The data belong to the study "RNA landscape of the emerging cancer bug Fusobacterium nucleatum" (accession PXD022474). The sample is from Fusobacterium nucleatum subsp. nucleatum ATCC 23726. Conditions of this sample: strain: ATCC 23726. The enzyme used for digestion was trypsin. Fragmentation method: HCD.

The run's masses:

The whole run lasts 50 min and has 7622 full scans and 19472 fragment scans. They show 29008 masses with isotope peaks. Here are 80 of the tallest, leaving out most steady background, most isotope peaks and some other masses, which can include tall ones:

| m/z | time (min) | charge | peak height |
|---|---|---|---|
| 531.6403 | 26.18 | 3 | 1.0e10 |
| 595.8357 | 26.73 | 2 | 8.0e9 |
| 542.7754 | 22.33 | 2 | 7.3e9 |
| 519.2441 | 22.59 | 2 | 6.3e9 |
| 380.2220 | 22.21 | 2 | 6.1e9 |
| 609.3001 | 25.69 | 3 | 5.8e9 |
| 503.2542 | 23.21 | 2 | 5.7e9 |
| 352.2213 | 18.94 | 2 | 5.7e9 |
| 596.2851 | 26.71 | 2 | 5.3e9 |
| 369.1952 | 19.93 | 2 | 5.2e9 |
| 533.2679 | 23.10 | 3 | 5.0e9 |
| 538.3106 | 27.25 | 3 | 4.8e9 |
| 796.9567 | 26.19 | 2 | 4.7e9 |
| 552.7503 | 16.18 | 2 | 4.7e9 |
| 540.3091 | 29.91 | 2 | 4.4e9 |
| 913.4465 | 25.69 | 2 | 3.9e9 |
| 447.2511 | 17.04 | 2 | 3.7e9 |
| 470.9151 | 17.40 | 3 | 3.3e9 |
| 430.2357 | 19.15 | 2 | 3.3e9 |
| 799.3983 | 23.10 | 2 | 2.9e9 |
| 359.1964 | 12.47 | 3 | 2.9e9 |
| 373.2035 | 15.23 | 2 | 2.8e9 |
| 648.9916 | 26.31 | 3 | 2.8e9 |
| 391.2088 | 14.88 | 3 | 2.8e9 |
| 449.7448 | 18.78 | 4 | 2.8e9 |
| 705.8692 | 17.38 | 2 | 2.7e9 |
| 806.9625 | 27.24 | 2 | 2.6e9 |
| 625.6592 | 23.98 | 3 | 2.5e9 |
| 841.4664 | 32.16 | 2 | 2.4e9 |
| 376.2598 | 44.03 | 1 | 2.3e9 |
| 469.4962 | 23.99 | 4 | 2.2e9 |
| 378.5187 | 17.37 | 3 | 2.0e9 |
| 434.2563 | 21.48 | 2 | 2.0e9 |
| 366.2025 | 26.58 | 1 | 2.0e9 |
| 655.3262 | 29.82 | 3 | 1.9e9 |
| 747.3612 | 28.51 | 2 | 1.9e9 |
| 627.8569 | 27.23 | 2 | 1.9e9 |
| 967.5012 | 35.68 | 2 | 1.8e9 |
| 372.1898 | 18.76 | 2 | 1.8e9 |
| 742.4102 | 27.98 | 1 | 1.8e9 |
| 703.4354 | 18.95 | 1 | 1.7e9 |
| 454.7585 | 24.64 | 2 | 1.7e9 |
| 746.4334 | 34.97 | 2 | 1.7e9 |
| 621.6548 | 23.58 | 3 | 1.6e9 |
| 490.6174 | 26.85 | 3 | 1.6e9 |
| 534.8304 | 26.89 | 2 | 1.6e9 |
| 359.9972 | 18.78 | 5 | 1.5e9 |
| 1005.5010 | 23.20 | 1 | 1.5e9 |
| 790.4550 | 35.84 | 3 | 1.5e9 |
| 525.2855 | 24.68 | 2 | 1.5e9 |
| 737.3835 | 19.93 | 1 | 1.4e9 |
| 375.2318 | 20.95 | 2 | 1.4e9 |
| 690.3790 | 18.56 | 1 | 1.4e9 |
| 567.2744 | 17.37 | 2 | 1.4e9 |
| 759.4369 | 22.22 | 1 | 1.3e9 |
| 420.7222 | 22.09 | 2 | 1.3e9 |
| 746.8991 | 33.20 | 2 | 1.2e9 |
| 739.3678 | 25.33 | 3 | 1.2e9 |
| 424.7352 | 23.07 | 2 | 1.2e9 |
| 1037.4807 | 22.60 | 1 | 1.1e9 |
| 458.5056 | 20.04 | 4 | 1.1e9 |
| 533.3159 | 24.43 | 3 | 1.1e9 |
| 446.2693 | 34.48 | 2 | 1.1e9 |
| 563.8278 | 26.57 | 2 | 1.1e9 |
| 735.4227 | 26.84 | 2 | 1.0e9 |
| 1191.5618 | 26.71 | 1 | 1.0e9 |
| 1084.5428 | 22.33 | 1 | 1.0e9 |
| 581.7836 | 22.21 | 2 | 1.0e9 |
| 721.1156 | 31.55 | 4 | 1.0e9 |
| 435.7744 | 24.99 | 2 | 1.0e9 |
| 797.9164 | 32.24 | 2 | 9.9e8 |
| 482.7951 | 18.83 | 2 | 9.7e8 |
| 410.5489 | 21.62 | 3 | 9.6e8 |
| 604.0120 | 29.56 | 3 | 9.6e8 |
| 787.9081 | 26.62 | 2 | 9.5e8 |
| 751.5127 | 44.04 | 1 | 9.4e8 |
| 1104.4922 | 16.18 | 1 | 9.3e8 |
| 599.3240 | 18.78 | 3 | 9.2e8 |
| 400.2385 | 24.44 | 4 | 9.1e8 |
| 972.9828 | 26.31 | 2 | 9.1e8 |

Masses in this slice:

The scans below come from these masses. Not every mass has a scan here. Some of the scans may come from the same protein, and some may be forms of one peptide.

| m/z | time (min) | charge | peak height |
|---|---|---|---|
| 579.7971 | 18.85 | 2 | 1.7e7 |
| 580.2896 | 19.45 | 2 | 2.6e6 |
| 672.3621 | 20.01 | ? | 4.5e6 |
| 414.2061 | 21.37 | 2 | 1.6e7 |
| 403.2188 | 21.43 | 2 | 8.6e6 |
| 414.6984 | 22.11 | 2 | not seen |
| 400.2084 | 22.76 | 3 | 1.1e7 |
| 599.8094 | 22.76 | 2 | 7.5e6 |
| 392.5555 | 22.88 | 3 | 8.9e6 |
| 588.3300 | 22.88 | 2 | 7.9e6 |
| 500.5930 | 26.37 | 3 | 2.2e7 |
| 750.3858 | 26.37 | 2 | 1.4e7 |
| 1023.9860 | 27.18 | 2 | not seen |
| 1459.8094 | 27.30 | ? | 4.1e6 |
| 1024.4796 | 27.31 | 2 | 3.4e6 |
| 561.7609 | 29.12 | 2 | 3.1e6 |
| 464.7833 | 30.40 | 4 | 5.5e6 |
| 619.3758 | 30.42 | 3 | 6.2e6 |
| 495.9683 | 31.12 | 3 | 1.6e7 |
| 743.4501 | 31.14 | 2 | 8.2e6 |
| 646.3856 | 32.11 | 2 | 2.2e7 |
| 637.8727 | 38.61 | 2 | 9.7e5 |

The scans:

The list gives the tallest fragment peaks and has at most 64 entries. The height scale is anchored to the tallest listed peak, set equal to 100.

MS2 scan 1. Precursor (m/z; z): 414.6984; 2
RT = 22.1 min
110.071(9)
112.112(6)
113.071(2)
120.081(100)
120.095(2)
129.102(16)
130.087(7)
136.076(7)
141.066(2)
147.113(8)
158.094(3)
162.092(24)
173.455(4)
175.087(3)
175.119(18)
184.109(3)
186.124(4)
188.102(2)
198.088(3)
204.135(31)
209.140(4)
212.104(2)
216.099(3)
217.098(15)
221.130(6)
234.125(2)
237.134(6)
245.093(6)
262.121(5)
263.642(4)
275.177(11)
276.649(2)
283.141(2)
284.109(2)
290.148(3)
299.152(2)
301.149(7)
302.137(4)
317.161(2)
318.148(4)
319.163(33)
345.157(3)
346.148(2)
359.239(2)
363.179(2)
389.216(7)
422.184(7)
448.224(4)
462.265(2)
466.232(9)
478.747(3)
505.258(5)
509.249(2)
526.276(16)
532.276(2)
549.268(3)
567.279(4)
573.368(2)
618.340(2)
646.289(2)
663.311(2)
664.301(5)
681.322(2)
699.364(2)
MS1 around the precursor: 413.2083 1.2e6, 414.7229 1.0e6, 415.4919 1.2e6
What each peak is: 147.113 (y1), 204.135 (y2), 319.163 (y3), 466.232 (y4), 567.279 (y5), 681.322 (y6), 262.121 (b2), 129.102 (y1-H2O), 130.087 (y1-NH3), 186.124 (y2-H2O), 302.137 (y3-NH3), 448.224 (y4-H2O), 549.268 (y5-H2O), 663.311 (y6-H2O), 664.301 (y6-NH3), 245.093 (b2-NH3), 345.157 (b3-H2O), 234.125 (a2), 188.102 (int(NT-CO)), 198.088 (int(NT-H2O)), 216.099 (int(NT)), 120.081 (immonium F)
Match: FNTFN[Deamidated]GK, probability 0.99

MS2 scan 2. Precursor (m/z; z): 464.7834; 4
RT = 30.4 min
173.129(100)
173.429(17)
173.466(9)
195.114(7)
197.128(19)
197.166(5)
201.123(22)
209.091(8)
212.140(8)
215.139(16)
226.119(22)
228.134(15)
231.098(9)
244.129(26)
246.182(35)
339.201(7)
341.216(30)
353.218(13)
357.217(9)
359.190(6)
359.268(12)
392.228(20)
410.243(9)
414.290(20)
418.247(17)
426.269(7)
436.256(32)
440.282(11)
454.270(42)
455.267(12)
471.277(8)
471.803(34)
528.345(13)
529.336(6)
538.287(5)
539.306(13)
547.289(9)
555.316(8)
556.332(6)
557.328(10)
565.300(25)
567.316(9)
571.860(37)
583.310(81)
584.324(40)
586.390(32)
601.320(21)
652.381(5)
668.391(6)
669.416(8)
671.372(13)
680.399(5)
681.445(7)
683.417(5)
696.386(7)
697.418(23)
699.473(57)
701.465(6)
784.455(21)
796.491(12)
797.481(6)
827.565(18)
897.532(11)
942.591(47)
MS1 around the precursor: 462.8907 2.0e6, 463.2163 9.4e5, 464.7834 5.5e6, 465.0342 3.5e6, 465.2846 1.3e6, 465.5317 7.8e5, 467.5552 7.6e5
What each peak is: 246.182 (y2), 359.268 (y3), 586.390 (y5), 699.473 (y6), 827.565 (y7), 414.290 (y7++), 942.591 (y8), 471.803 (y8++), 528.345 (y9++), 571.860 (y10++), 601.320 (b5), 353.218 (b3-H2O), 454.270 (b4-H2O), 583.310 (b5-H2O), 696.386 (b6-H2O), 215.139 (a2), 173.129 (int(IS-CO)), 201.123 (int(IS)), 228.134 (int(IN)), 231.098 (int(TE)), 244.129 (int(DK)), 341.216 (int(INL)), 359.190 (int(KTE))
Match: ELKTEISIDKINLLVK, probability 0.99

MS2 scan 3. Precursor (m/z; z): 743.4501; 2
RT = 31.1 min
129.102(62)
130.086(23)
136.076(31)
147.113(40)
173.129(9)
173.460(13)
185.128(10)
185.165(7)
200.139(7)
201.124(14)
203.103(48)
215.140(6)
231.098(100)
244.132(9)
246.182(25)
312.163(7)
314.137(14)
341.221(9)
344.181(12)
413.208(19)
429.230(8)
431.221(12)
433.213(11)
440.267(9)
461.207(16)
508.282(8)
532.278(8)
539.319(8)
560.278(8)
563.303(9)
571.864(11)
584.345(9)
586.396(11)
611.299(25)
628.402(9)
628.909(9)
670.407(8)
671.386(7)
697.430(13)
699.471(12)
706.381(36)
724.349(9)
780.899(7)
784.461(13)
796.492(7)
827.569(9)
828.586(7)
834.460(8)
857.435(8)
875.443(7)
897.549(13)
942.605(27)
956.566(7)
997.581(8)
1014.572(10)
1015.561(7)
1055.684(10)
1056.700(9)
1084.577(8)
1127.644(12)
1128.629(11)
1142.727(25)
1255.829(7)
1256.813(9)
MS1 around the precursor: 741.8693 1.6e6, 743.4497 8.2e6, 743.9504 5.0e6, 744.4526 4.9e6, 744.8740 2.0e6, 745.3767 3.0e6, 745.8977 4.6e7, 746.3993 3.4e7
Relative to scan 2, the neutral mass is about 370.22 Da lighter. Recurring here: scan 2's y2, y5, y6, y7, y8 and y10++. Moved by the same mass: that scan's b5 to 231.098 (b2 here).
What each peak is: 147.113 (y1), 246.182 (y2), 586.396 (y5), 699.471 (y6), 827.569 (y7), 942.605 (y8), 1055.684 (y9), 1142.727 (y10), 571.864 (y10++), 628.402 (y11++), 231.098 (b2), 344.181 (b3), 431.221 (b4), 1127.644 (b10), 670.407 (b12++), 129.102 (y1-H2O), 130.086 (y1-NH3), 413.208 (b4-H2O), 203.103 (a2), 173.129 (int(IS-CO)), 201.124 (int(IS)), 244.132 (int(DK)), 341.221 (int(INL)), 628.909 (y11++ isotope)
Match: TEISIDKINLLVK, probability 0.99

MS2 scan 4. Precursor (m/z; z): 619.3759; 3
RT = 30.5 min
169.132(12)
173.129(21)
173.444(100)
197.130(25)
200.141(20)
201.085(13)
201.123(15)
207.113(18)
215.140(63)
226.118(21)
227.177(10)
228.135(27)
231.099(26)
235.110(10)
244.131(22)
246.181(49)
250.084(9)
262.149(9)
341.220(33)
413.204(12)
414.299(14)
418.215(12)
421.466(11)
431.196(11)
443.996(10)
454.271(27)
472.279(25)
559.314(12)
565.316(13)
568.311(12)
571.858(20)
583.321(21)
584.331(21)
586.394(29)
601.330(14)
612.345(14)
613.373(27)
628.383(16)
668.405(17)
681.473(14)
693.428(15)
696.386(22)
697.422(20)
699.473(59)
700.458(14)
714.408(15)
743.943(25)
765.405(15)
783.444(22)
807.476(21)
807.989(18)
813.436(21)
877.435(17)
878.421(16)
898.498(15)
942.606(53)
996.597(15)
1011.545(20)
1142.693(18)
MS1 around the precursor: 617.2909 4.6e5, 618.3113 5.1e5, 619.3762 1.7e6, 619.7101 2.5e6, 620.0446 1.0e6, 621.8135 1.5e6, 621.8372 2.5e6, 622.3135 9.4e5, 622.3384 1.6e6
Same neutral mass as scan 2, in a different charge state and at about the same time. Shared peaks include that scan's b5, y2, y5, y6, y8 and y10++.
What each peak is: 246.181 (y2), 586.394 (y5), 699.473 (y6), 942.606 (y8), 1142.693 (y10), 571.858 (y10++), 472.279 (b4), 601.330 (b5), 714.408 (b6), 454.271 (b4-H2O), 696.386 (b6-H2O), 1011.545 (b9-H2O), 215.140 (a2), 613.373 (parent-H2O+++), 341.220 (int(INL))
Match: ELKTEISIDKINLLVK, probability 0.90

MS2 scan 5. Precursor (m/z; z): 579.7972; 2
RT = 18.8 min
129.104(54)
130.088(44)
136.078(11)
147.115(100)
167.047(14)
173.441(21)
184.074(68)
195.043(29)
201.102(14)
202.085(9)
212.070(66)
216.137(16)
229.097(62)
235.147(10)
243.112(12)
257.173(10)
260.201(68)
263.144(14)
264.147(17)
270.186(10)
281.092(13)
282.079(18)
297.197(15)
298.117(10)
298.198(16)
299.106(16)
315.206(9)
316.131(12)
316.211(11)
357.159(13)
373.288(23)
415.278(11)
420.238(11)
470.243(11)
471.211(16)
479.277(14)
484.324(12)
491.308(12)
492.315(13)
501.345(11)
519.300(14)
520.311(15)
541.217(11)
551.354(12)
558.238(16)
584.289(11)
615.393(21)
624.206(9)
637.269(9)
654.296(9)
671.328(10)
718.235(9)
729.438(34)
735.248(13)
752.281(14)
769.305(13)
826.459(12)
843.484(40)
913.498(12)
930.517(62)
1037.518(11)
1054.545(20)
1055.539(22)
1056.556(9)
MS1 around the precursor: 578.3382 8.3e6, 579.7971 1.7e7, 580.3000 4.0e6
What each peak is: 147.115 (y1), 260.201 (y2), 373.288 (y3), 501.345 (y4), 615.393 (y5), 729.438 (y6), 843.484 (y7), 930.517 (y8), 229.097 (b2), 316.131 (b3), 129.104 (y1-H2O), 130.088 (y1-NH3), 484.324 (y4-NH3), 826.459 (y7-NH3), 212.070 (b2-NH3), 298.117 (b3-H2O), 299.106 (b3-NH3), 769.305 (b7-NH3), 201.102 (a2), 184.074 (int(NS-H2O)), 202.085 (int(NS)), 243.112 (int(NQ)), 357.159 (int(NNQ)), 470.243 (int(NNQI))
Match: NNSNNNQIIK, probability 0.99

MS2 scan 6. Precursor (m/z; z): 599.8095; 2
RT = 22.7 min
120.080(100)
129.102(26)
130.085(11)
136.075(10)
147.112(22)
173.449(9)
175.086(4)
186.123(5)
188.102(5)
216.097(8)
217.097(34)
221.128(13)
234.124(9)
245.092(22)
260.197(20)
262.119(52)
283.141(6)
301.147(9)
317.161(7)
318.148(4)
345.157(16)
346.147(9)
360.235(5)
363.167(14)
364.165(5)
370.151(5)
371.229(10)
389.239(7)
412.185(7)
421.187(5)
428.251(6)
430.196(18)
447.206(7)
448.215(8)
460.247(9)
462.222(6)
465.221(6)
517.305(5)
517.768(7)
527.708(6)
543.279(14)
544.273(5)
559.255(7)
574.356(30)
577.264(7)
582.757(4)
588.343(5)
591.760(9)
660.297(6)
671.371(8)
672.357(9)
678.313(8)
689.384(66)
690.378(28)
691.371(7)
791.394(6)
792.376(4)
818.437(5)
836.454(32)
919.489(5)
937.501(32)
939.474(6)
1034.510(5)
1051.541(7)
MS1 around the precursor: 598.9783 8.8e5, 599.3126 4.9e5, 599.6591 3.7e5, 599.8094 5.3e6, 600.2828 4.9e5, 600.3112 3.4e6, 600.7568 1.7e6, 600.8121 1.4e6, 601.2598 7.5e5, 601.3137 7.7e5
Against scan 1, the neutral mass is about 370.22 Da heavier. The peaks in common include scan 1's b2 and y1. Shifted by that mass: that scan's y2 to 574.356 (y5 here), y3 to 689.384 (y6 here), y4 to 836.454 (y7 here), y5 to 937.501 (y8 here), y6 to 1051.541 (y9 here).
What each peak is: 147.112 (y1), 260.197 (y2), 389.239 (y3), 574.356 (y5), 689.384 (y6), 836.454 (y7), 937.501 (y8), 1051.541 (y9), 262.119 (b2), 363.167 (b3), 129.102 (y1-H2O), 130.085 (y1-NH3), 371.229 (y3-H2O), 671.371 (y6-H2O), 672.357 (y6-NH3), 818.437 (y7-H2O), 919.489 (y8-H2O), 460.247 (y8-H2O++), 245.092 (b2-NH3), 345.157 (b3-H2O), 792.376 (b7-H2O), 234.124 (a2), 186.123 (int(GK)), 188.102 (int(NT-CO)), 216.097 (int(NT)), 428.251 (int(GKEI)), 430.196 (int(N[Deamidated]GKE)), 120.080 (immonium F)
Match: FNTFN[Deamidated]GKEIK, probability 0.99

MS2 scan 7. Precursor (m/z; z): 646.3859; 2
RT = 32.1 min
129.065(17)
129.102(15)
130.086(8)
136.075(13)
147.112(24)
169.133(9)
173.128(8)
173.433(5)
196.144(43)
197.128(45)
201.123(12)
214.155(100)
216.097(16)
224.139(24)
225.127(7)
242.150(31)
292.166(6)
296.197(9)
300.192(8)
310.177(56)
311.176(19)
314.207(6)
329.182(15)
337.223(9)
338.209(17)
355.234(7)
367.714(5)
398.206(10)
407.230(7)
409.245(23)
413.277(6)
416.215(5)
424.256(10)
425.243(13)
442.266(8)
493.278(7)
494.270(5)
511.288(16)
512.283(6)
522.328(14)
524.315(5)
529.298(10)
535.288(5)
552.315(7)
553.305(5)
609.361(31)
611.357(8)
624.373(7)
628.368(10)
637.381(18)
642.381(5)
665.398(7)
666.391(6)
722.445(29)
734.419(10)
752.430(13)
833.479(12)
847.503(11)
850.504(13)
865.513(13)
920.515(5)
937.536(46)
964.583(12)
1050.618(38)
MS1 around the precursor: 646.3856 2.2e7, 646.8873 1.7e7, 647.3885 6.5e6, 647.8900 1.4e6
What each peak is: 147.112 (y1), 310.177 (y2), 409.245 (y3), 522.328 (y4), 609.361 (y5), 722.445 (y6), 850.504 (y7), 937.536 (y8), 1050.618 (y9), 242.150 (b2), 355.234 (b3), 442.266 (b4), 129.102 (y1-H2O), 130.086 (y1-NH3), 292.166 (y2-H2O), 833.479 (y7-NH3), 920.515 (y8-NH3), 224.139 (b2-H2O), 337.223 (b3-H2O), 338.209 (b3-NH3), 424.256 (b4-H2O), 425.243 (b4-NH3), 552.315 (b5-H2O), 665.398 (b6-H2O), 752.430 (b7-H2O), 865.513 (b8-H2O), 964.583 (b9-H2O), 214.155 (a2), 637.381 (parent-H2O++), 173.128 (int(LS-CO)), 201.123 (int(LS)), 216.097 (int(SQ)), 296.197 (int(ILS-H2O)), 300.192 (int(SLV)), 314.207 (int(ILS)), 329.182 (int(LSQ)), 413.277 (int(LSLV)), 416.215 (int(SQLS)), 136.075 (immonium Y)
Match: QILSQLSLVYK, probability 0.99

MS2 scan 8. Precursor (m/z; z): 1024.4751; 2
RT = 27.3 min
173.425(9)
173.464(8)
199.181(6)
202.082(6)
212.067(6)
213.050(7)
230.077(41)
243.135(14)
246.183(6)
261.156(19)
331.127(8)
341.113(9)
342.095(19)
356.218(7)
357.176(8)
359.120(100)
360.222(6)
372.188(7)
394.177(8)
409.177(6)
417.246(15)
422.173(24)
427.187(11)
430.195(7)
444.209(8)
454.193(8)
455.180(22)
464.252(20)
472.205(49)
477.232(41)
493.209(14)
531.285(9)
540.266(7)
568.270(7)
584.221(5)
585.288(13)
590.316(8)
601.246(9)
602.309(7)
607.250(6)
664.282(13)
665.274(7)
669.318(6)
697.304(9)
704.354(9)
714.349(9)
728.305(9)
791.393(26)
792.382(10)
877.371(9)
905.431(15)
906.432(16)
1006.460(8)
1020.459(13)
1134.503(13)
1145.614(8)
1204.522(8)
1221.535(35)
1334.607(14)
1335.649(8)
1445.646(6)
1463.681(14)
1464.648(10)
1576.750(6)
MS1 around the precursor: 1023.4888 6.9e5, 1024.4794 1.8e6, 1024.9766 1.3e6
What each peak is: 261.156 (y2), 477.232 (y4), 590.316 (y5), 704.354 (y6), 791.393 (y7), 905.431 (y8), 1020.459 (y9), 1134.503 (y10), 1221.535 (y11), 1334.607 (y12), 1576.750 (y14), 230.077 (b2), 359.120 (b3), 472.205 (b4), 585.288 (b5), 372.188 (y3-H2O), 1204.522 (y11-NH3), 1445.646 (y13-H2O), 212.067 (b2-H2O), 213.050 (b2-NH3), 341.113 (b3-H2O), 342.095 (b3-NH3), 454.193 (b4-H2O), 455.180 (b4-NH3), 697.304 (b6-NH3), 202.082 (a2), 331.127 (a3), 444.209 (a4), 243.135 (int(EL)), 356.218 (int(ELI)), 357.176 (int(NEL)), 430.195 (int(ISNN[Deamidated])), 906.432 (y8 isotope)
Match: DNELIEISNN[Deamidated]NSNISENK, probability 0.80; alternatively DNELIEISNNN[Deamidated]SNISENK, probability 0.20
The doubt is over which residue is modified.

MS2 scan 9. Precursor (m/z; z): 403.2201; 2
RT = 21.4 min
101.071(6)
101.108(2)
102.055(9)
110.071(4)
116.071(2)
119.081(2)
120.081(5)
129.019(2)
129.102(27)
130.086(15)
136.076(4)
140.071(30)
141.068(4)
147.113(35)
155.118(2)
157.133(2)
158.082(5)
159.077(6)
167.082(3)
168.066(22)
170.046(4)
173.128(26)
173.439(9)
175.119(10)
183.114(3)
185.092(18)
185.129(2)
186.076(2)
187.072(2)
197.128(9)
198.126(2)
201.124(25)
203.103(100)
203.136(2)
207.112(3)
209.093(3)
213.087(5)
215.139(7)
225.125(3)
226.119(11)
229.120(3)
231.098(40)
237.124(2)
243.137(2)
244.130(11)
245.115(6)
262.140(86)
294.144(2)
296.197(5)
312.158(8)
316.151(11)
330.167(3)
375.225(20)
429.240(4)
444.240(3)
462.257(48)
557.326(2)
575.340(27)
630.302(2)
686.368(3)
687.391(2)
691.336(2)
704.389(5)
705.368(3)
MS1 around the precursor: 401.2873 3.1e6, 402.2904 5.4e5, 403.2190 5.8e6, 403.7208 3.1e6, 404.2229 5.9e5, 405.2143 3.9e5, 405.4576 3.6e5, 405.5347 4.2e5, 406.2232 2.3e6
Against scan 3, this peptide measures about 680.46 Da lighter. The peaks in common include that scan's b2 and y1. Moved by the same mass: scan 3's y8 to 262.140 (y2 here), y9 to 375.225 (y3 here), y10 to 462.257 (y4 here).
What each peak is: 147.113 (y1), 262.140 (y2), 375.225 (y3), 462.257 (y4), 575.340 (y5), 704.389 (y6), 231.098 (b2), 129.102 (y1-H2O), 130.086 (y1-NH3), 244.130 (y2-H2O), 245.115 (y2-NH3), 557.326 (y5-H2O), 686.368 (y6-H2O), 213.087 (b2-H2O), 203.103 (a2), 173.128 (int(IS-CO)), 183.114 (int(IS-H2O)), 201.124 (int(IS)), 215.139 (int(EI-CO)), 225.125 (int(EI-H2O)), 229.120 (int(ID)), 243.137 (int(EI)), 312.158 (int(EIS-H2O)), 316.151 (int(SID)), 330.167 (int(EIS)), 101.108 (immonium K), 102.055 (immonium E)
Match: TEISIDK, probability 0.99

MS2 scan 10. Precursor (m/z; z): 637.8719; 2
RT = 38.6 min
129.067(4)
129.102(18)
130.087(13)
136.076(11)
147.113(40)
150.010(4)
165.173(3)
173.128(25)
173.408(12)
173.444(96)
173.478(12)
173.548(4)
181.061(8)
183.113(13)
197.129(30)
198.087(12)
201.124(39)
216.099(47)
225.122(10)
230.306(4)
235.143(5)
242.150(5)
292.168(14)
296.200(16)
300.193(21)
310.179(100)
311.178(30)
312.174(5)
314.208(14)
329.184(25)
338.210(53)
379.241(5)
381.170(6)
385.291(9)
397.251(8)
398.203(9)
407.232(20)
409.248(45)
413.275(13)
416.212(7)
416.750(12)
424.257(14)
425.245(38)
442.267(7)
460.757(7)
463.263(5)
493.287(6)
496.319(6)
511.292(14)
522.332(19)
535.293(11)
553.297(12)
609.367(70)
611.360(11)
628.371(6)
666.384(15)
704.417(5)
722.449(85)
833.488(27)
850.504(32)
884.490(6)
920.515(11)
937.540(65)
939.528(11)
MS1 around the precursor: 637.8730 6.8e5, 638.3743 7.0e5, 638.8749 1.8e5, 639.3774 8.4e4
Compared with scan 7, the neutral mass is about 17.03 Da lighter. The peaks in common include that scan's y1, y2, y3, y4, y5, y6, y7 and y8. Shifted by that mass: scan 7's b2 to 225.122, b3 to 338.210, b4 to 425.245.
What each peak is: 147.113 (y1), 310.179 (y2), 409.248 (y3), 522.332 (y4), 609.367 (y5), 722.449 (y6), 850.504 (y7), 937.540 (y8), 225.122 (b2), 338.210 (b3), 425.245 (b4), 553.297 (b5), 666.384 (b6), 129.102 (y1-H2O), 130.087 (y1-NH3), 292.168 (y2-H2O), 833.488 (y7-NH3), 416.750 (y7-H2O++), 920.515 (y8-NH3), 460.757 (y8-NH3++), 407.232 (b4-H2O), 535.293 (b5-H2O), 197.129 (a2), 173.128 (int(LS-CO)), 183.113 (int(LS-H2O)), 198.087 (int(SQ-H2O)), 201.124 (int(LS)), 216.099 (int(SQ)), 242.150 (int(QL)), 296.200 (int(ILS-H2O)), 300.193 (int(SLV)), 314.208 (int(ILS)), 329.184 (int(LSQ)), 413.275 (int(LSLV)), 442.267 (int(ILSQ)), 136.076 (immonium Y)
Match: [Gln->pyro-Glu]-QILSQLSLVYK, probability 0.99

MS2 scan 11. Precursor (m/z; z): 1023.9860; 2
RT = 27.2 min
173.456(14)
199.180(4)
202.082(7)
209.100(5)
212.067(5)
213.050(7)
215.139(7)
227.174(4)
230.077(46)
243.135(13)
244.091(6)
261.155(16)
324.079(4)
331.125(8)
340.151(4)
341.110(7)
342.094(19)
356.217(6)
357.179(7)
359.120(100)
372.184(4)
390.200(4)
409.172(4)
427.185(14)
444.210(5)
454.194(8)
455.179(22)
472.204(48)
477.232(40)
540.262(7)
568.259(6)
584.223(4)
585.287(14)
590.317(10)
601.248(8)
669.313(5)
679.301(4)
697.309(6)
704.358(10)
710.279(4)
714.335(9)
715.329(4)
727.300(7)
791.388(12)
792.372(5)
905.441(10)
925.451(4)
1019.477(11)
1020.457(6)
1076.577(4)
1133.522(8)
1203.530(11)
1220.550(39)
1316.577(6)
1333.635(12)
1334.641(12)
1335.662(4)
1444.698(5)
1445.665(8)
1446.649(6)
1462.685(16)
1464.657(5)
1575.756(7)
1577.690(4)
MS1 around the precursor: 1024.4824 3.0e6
What each peak is: 261.155 (y2), 390.200 (y3), 477.232 (y4), 590.317 (y5), 704.358 (y6), 791.388 (y7), 905.441 (y8), 1019.477 (y9), 1133.522 (y10), 1220.550 (y11), 1333.635 (y12), 1462.685 (y13), 1575.756 (y14), 230.077 (b2), 359.120 (b3), 472.204 (b4), 585.287 (b5), 714.335 (b6), 372.184 (y3-H2O), 1203.530 (y11-NH3), 1445.665 (y13-NH3), 212.067 (b2-H2O), 213.050 (b2-NH3), 341.110 (b3-H2O), 342.094 (b3-NH3), 454.194 (b4-H2O), 455.179 (b4-NH3), 568.259 (b5-NH3), 697.309 (b6-NH3), 202.082 (a2), 331.125 (a3), 444.210 (a4), 199.180 (int(LI-CO)), 215.139 (int(EL-CO)), 227.174 (int(LI)), 243.135 (int(EL)), 244.091 (int(NE)), 356.217 (int(ELI)), 357.179 (int(NEL)), 1334.641 (y12 isotope)
Match: DNELIEISNNNSNISENK, probability 0.99

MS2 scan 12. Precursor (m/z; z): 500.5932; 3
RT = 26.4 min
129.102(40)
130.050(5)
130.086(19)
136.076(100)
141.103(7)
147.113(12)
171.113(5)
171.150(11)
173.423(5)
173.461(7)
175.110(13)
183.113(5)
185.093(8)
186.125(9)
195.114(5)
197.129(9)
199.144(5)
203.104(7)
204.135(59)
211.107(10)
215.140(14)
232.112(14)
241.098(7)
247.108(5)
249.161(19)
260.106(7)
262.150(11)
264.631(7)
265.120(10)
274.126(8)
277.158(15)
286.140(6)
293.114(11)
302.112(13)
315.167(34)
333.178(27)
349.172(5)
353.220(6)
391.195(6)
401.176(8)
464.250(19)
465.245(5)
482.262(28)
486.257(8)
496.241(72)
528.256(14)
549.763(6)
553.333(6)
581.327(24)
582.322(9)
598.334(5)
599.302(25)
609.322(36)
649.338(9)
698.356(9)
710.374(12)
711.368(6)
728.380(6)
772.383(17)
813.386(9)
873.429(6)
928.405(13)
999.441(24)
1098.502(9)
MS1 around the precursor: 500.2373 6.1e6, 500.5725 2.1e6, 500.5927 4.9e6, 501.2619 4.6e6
What each peak is: 147.113 (y1), 204.135 (y2), 333.178 (y3), 496.241 (y4), 609.322 (y5), 772.383 (y6), 728.380 (b6), 129.102 (y1-H2O), 130.086 (y1-NH3), 186.125 (y2-H2O), 315.167 (y3-H2O), 353.220 (b3-H2O), 482.262 (b4-H2O), 581.327 (b5-H2O), 582.322 (b5-NH3), 710.374 (b6-H2O), 711.368 (b6-NH3), 873.429 (b7-H2O), 215.140 (a2), 265.120 (int(EY-CO)), 293.114 (int(EY)), 486.257 (int(KEVE)), 136.076 (immonium Y)
Match: EIKEVEYLYEGK, probability 0.99

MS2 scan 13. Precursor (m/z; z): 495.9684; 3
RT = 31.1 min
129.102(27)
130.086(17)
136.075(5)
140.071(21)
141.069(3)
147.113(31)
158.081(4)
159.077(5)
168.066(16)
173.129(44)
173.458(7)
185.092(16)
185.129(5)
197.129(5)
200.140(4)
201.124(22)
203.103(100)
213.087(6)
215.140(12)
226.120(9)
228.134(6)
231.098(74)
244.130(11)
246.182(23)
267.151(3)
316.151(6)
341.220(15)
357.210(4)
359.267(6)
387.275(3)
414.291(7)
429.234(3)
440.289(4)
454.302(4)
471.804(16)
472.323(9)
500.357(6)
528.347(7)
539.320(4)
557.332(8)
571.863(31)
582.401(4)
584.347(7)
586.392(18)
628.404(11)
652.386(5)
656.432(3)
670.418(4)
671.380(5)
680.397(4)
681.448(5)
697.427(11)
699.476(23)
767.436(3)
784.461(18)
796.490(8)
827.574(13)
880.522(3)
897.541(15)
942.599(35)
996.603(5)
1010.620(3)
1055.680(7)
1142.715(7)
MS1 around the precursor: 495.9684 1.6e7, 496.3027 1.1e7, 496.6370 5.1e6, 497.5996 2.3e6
The same neutral mass as scan 3, in a different charge state and at about the same time. The peaks in common include scan 3's y5, y6, y7, y8, y9, y10, y10++ and y11++.
What each peak is: 147.113 (y1), 246.182 (y2), 359.267 (y3), 586.392 (y5), 699.476 (y6), 827.574 (y7), 414.291 (y7++), 942.599 (y8), 471.804 (y8++), 1055.680 (y9), 528.347 (y9++), 1142.715 (y10), 571.863 (y10++), 628.404 (y11++), 231.098 (b2), 129.102 (y1-H2O), 130.086 (y1-NH3), 213.087 (b2-H2O), 203.103 (a2), 173.129 (int(IS-CO)), 200.140 (int(IN-CO)), 201.124 (int(IS)), 228.134 (int(IN)), 244.130 (int(DK)), 316.151 (int(SID)), 341.220 (int(INL)), 429.234 (int(ISID)), 440.289 (int(NLLV)), 454.302 (int(INLL))
Match: TEISIDKINLLVK, probability 0.99

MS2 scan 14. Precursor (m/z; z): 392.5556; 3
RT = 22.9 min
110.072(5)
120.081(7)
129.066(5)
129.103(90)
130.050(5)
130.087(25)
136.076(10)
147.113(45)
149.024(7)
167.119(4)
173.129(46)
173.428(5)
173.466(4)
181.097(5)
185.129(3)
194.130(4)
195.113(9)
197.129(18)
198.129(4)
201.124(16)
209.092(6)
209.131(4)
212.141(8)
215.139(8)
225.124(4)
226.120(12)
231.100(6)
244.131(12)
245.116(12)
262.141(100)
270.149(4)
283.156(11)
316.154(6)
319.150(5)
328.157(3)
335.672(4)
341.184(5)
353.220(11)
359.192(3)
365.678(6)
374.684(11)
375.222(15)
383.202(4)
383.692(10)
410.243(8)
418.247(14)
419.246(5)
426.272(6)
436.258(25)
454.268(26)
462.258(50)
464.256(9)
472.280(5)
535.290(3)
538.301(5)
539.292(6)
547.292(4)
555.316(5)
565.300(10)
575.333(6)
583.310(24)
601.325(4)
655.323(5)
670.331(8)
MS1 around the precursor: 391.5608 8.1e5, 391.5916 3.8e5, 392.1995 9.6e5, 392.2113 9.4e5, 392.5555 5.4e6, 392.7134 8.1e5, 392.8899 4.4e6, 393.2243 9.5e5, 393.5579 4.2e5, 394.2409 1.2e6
Against scan 9, the neutral mass is about 370.22 Da heavier. The peaks in common include scan 9's y1, y2, y3, y4 and y5. Moved by the same mass: that scan's b2 to 601.325 (b5 here).
What each peak is: 147.113 (y1), 262.141 (y2), 375.222 (y3), 462.258 (y4), 575.333 (y5), 472.280 (b4), 601.325 (b5), 129.103 (y1-H2O), 130.087 (y1-NH3), 244.131 (y2-H2O), 245.116 (y2-NH3), 225.124 (b2-H2O), 353.220 (b3-H2O), 454.268 (b4-H2O), 583.310 (b5-H2O), 215.139 (a2), 173.129 (int(IS-CO)), 201.124 (int(IS)), 231.100 (int(TE)), 316.154 (int(SID)), 341.184 (int(KTE-H2O)), 359.192 (int(KTE))
Match: ELKTEISIDK, probability 0.99

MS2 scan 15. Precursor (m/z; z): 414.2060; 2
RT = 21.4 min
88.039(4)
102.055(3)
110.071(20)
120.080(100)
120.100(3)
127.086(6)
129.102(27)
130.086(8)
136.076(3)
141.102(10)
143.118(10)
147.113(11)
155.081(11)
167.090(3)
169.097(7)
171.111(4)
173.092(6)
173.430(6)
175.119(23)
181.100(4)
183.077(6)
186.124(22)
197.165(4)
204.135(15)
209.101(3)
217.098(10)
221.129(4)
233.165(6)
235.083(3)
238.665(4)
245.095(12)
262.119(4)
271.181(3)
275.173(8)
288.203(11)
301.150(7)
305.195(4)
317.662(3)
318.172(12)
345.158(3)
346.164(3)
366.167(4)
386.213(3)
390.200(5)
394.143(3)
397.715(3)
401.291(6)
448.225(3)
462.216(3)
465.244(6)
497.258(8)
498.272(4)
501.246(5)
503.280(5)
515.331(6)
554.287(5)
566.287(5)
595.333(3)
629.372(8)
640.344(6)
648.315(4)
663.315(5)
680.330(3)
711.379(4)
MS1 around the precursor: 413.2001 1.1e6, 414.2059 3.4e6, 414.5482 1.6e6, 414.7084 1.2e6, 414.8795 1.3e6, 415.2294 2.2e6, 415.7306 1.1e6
Compared with scan 1, the neutral mass is about 0.98 Da lighter. Recurring here: scan 1's b2, y1 and y2. Shifted by that mass: that scan's y3 to 318.172, y4 to 465.244, y5 to 566.287, y6 to 680.330.
What each peak is: 147.113 (y1), 204.135 (y2), 318.172 (y3), 465.244 (y4), 566.287 (y5), 680.330 (y6), 262.119 (b2), 129.102 (y1-H2O), 130.086 (y1-NH3), 186.124 (y2-H2O), 301.150 (y3-NH3), 448.225 (y4-NH3), 663.315 (y6-NH3), 245.095 (b2-NH3), 345.158 (b3-H2O), 120.080 (immonium F)
Match: FNTFNGK, probability 0.99
Probable co-eluting peptide: NVGIM[Oxidation]AHIDAGK (3+, m/z 414.55): 275.173 (y3), 390.200 (y4), 503.280 (y5), 640.344 (y6), 711.379 (y7)

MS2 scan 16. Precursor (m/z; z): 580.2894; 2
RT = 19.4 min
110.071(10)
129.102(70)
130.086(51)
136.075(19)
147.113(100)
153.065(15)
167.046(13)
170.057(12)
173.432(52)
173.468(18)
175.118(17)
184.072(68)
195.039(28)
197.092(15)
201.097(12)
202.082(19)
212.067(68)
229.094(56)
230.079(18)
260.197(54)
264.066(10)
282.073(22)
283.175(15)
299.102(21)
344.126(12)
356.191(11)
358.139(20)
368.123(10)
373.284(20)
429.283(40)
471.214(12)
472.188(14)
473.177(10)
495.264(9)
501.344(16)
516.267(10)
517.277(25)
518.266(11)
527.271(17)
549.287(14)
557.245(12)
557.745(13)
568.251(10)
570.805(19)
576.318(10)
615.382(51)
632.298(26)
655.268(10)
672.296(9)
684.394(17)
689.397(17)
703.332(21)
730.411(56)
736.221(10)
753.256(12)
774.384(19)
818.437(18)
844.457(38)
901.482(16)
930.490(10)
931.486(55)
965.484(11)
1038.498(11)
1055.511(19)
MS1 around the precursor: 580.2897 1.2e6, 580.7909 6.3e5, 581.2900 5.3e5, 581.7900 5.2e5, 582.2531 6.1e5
Relative to scan 5, this peptide measures about 0.98 Da heavier. Shared peaks include that scan's b2, y1, y2, y3, y4 and y5. Moved by the same mass: that scan's y6 to 730.411, y7 to 844.457, y8 to 931.486.
What each peak is: 147.113 (y1), 260.197 (y2), 373.284 (y3), 501.344 (y4), 615.382 (y5), 730.411 (y6), 844.457 (y7), 931.486 (y8), 229.094 (b2), 129.102 (y1-H2O), 130.086 (y1-NH3), 212.067 (b2-NH3), 299.102 (b3-NH3), 201.097 (a2), 356.191 (int(NQI)), 358.139 (int(N[Deamidated]NQ))
Match: NNSNN[Deamidated]NQIIK, probability 0.90; alternatively NNSNNN[Deamidated]QIIK, probability 0.10
The doubt is over which residue is modified.

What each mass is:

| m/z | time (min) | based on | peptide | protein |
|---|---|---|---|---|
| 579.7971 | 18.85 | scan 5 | NNSNNNQIIK | MORN repeat protein (D5RAH8) |
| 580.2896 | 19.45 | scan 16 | NNSNN[Deamidated]NQIIK (site uncertain) | MORN repeat protein (D5RAH8) |
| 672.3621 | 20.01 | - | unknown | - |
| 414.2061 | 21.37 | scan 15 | FNTFNGK | MORN repeat protein (D5RAH8) |
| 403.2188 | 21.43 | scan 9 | TEISIDK | MORN repeat protein (D5RAH8) |
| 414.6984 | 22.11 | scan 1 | FNTFN[Deamidated]GK | MORN repeat protein (D5RAH8) |
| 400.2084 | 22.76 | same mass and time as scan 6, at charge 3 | FNTFN[Deamidated]GKEIK | MORN repeat protein (D5RAH8) |
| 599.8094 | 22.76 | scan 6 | FNTFN[Deamidated]GKEIK | MORN repeat protein (D5RAH8) |
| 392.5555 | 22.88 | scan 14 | ELKTEISIDK | MORN repeat protein (D5RAH8) |
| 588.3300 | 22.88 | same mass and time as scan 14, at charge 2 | ELKTEISIDK | MORN repeat protein (D5RAH8) |
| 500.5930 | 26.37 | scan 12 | EIKEVEYLYEGK | MORN repeat protein (D5RAH8) |
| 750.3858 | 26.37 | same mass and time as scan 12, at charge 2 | EIKEVEYLYEGK | MORN repeat protein (D5RAH8) |
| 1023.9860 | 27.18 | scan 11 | DNELIEISNNNSNISENK | MORN repeat protein (D5RAH8) |
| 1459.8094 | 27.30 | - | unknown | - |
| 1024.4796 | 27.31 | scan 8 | DNELIEISNN[Deamidated]NSNISENK (site uncertain) | MORN repeat protein (D5RAH8) |
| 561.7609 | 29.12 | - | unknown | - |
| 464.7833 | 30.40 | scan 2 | ELKTEISIDKINLLVK | MORN repeat protein (D5RAH8) |
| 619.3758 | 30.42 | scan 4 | ELKTEISIDKINLLVK | MORN repeat protein (D5RAH8) |
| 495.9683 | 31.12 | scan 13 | TEISIDKINLLVK | MORN repeat protein (D5RAH8) |
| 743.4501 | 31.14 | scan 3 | TEISIDKINLLVK | MORN repeat protein (D5RAH8) |
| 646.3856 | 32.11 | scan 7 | QILSQLSLVYK | MORN repeat protein (D5RAH8) |
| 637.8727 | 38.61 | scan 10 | [Gln->pyro-Glu]-QILSQLSLVYK | MORN repeat protein (D5RAH8) |

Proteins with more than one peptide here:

- Scans 1, 2, 3, 4, 5, 6, 7, 8, 9, 10, 11, 12, 13, 14, 15 and 16: 10 peptides of MORN repeat protein (HMPREF0397_0213, D5RAH8). These scans cover residues 24-33, 40-68 and 75-109 of its 368 residues.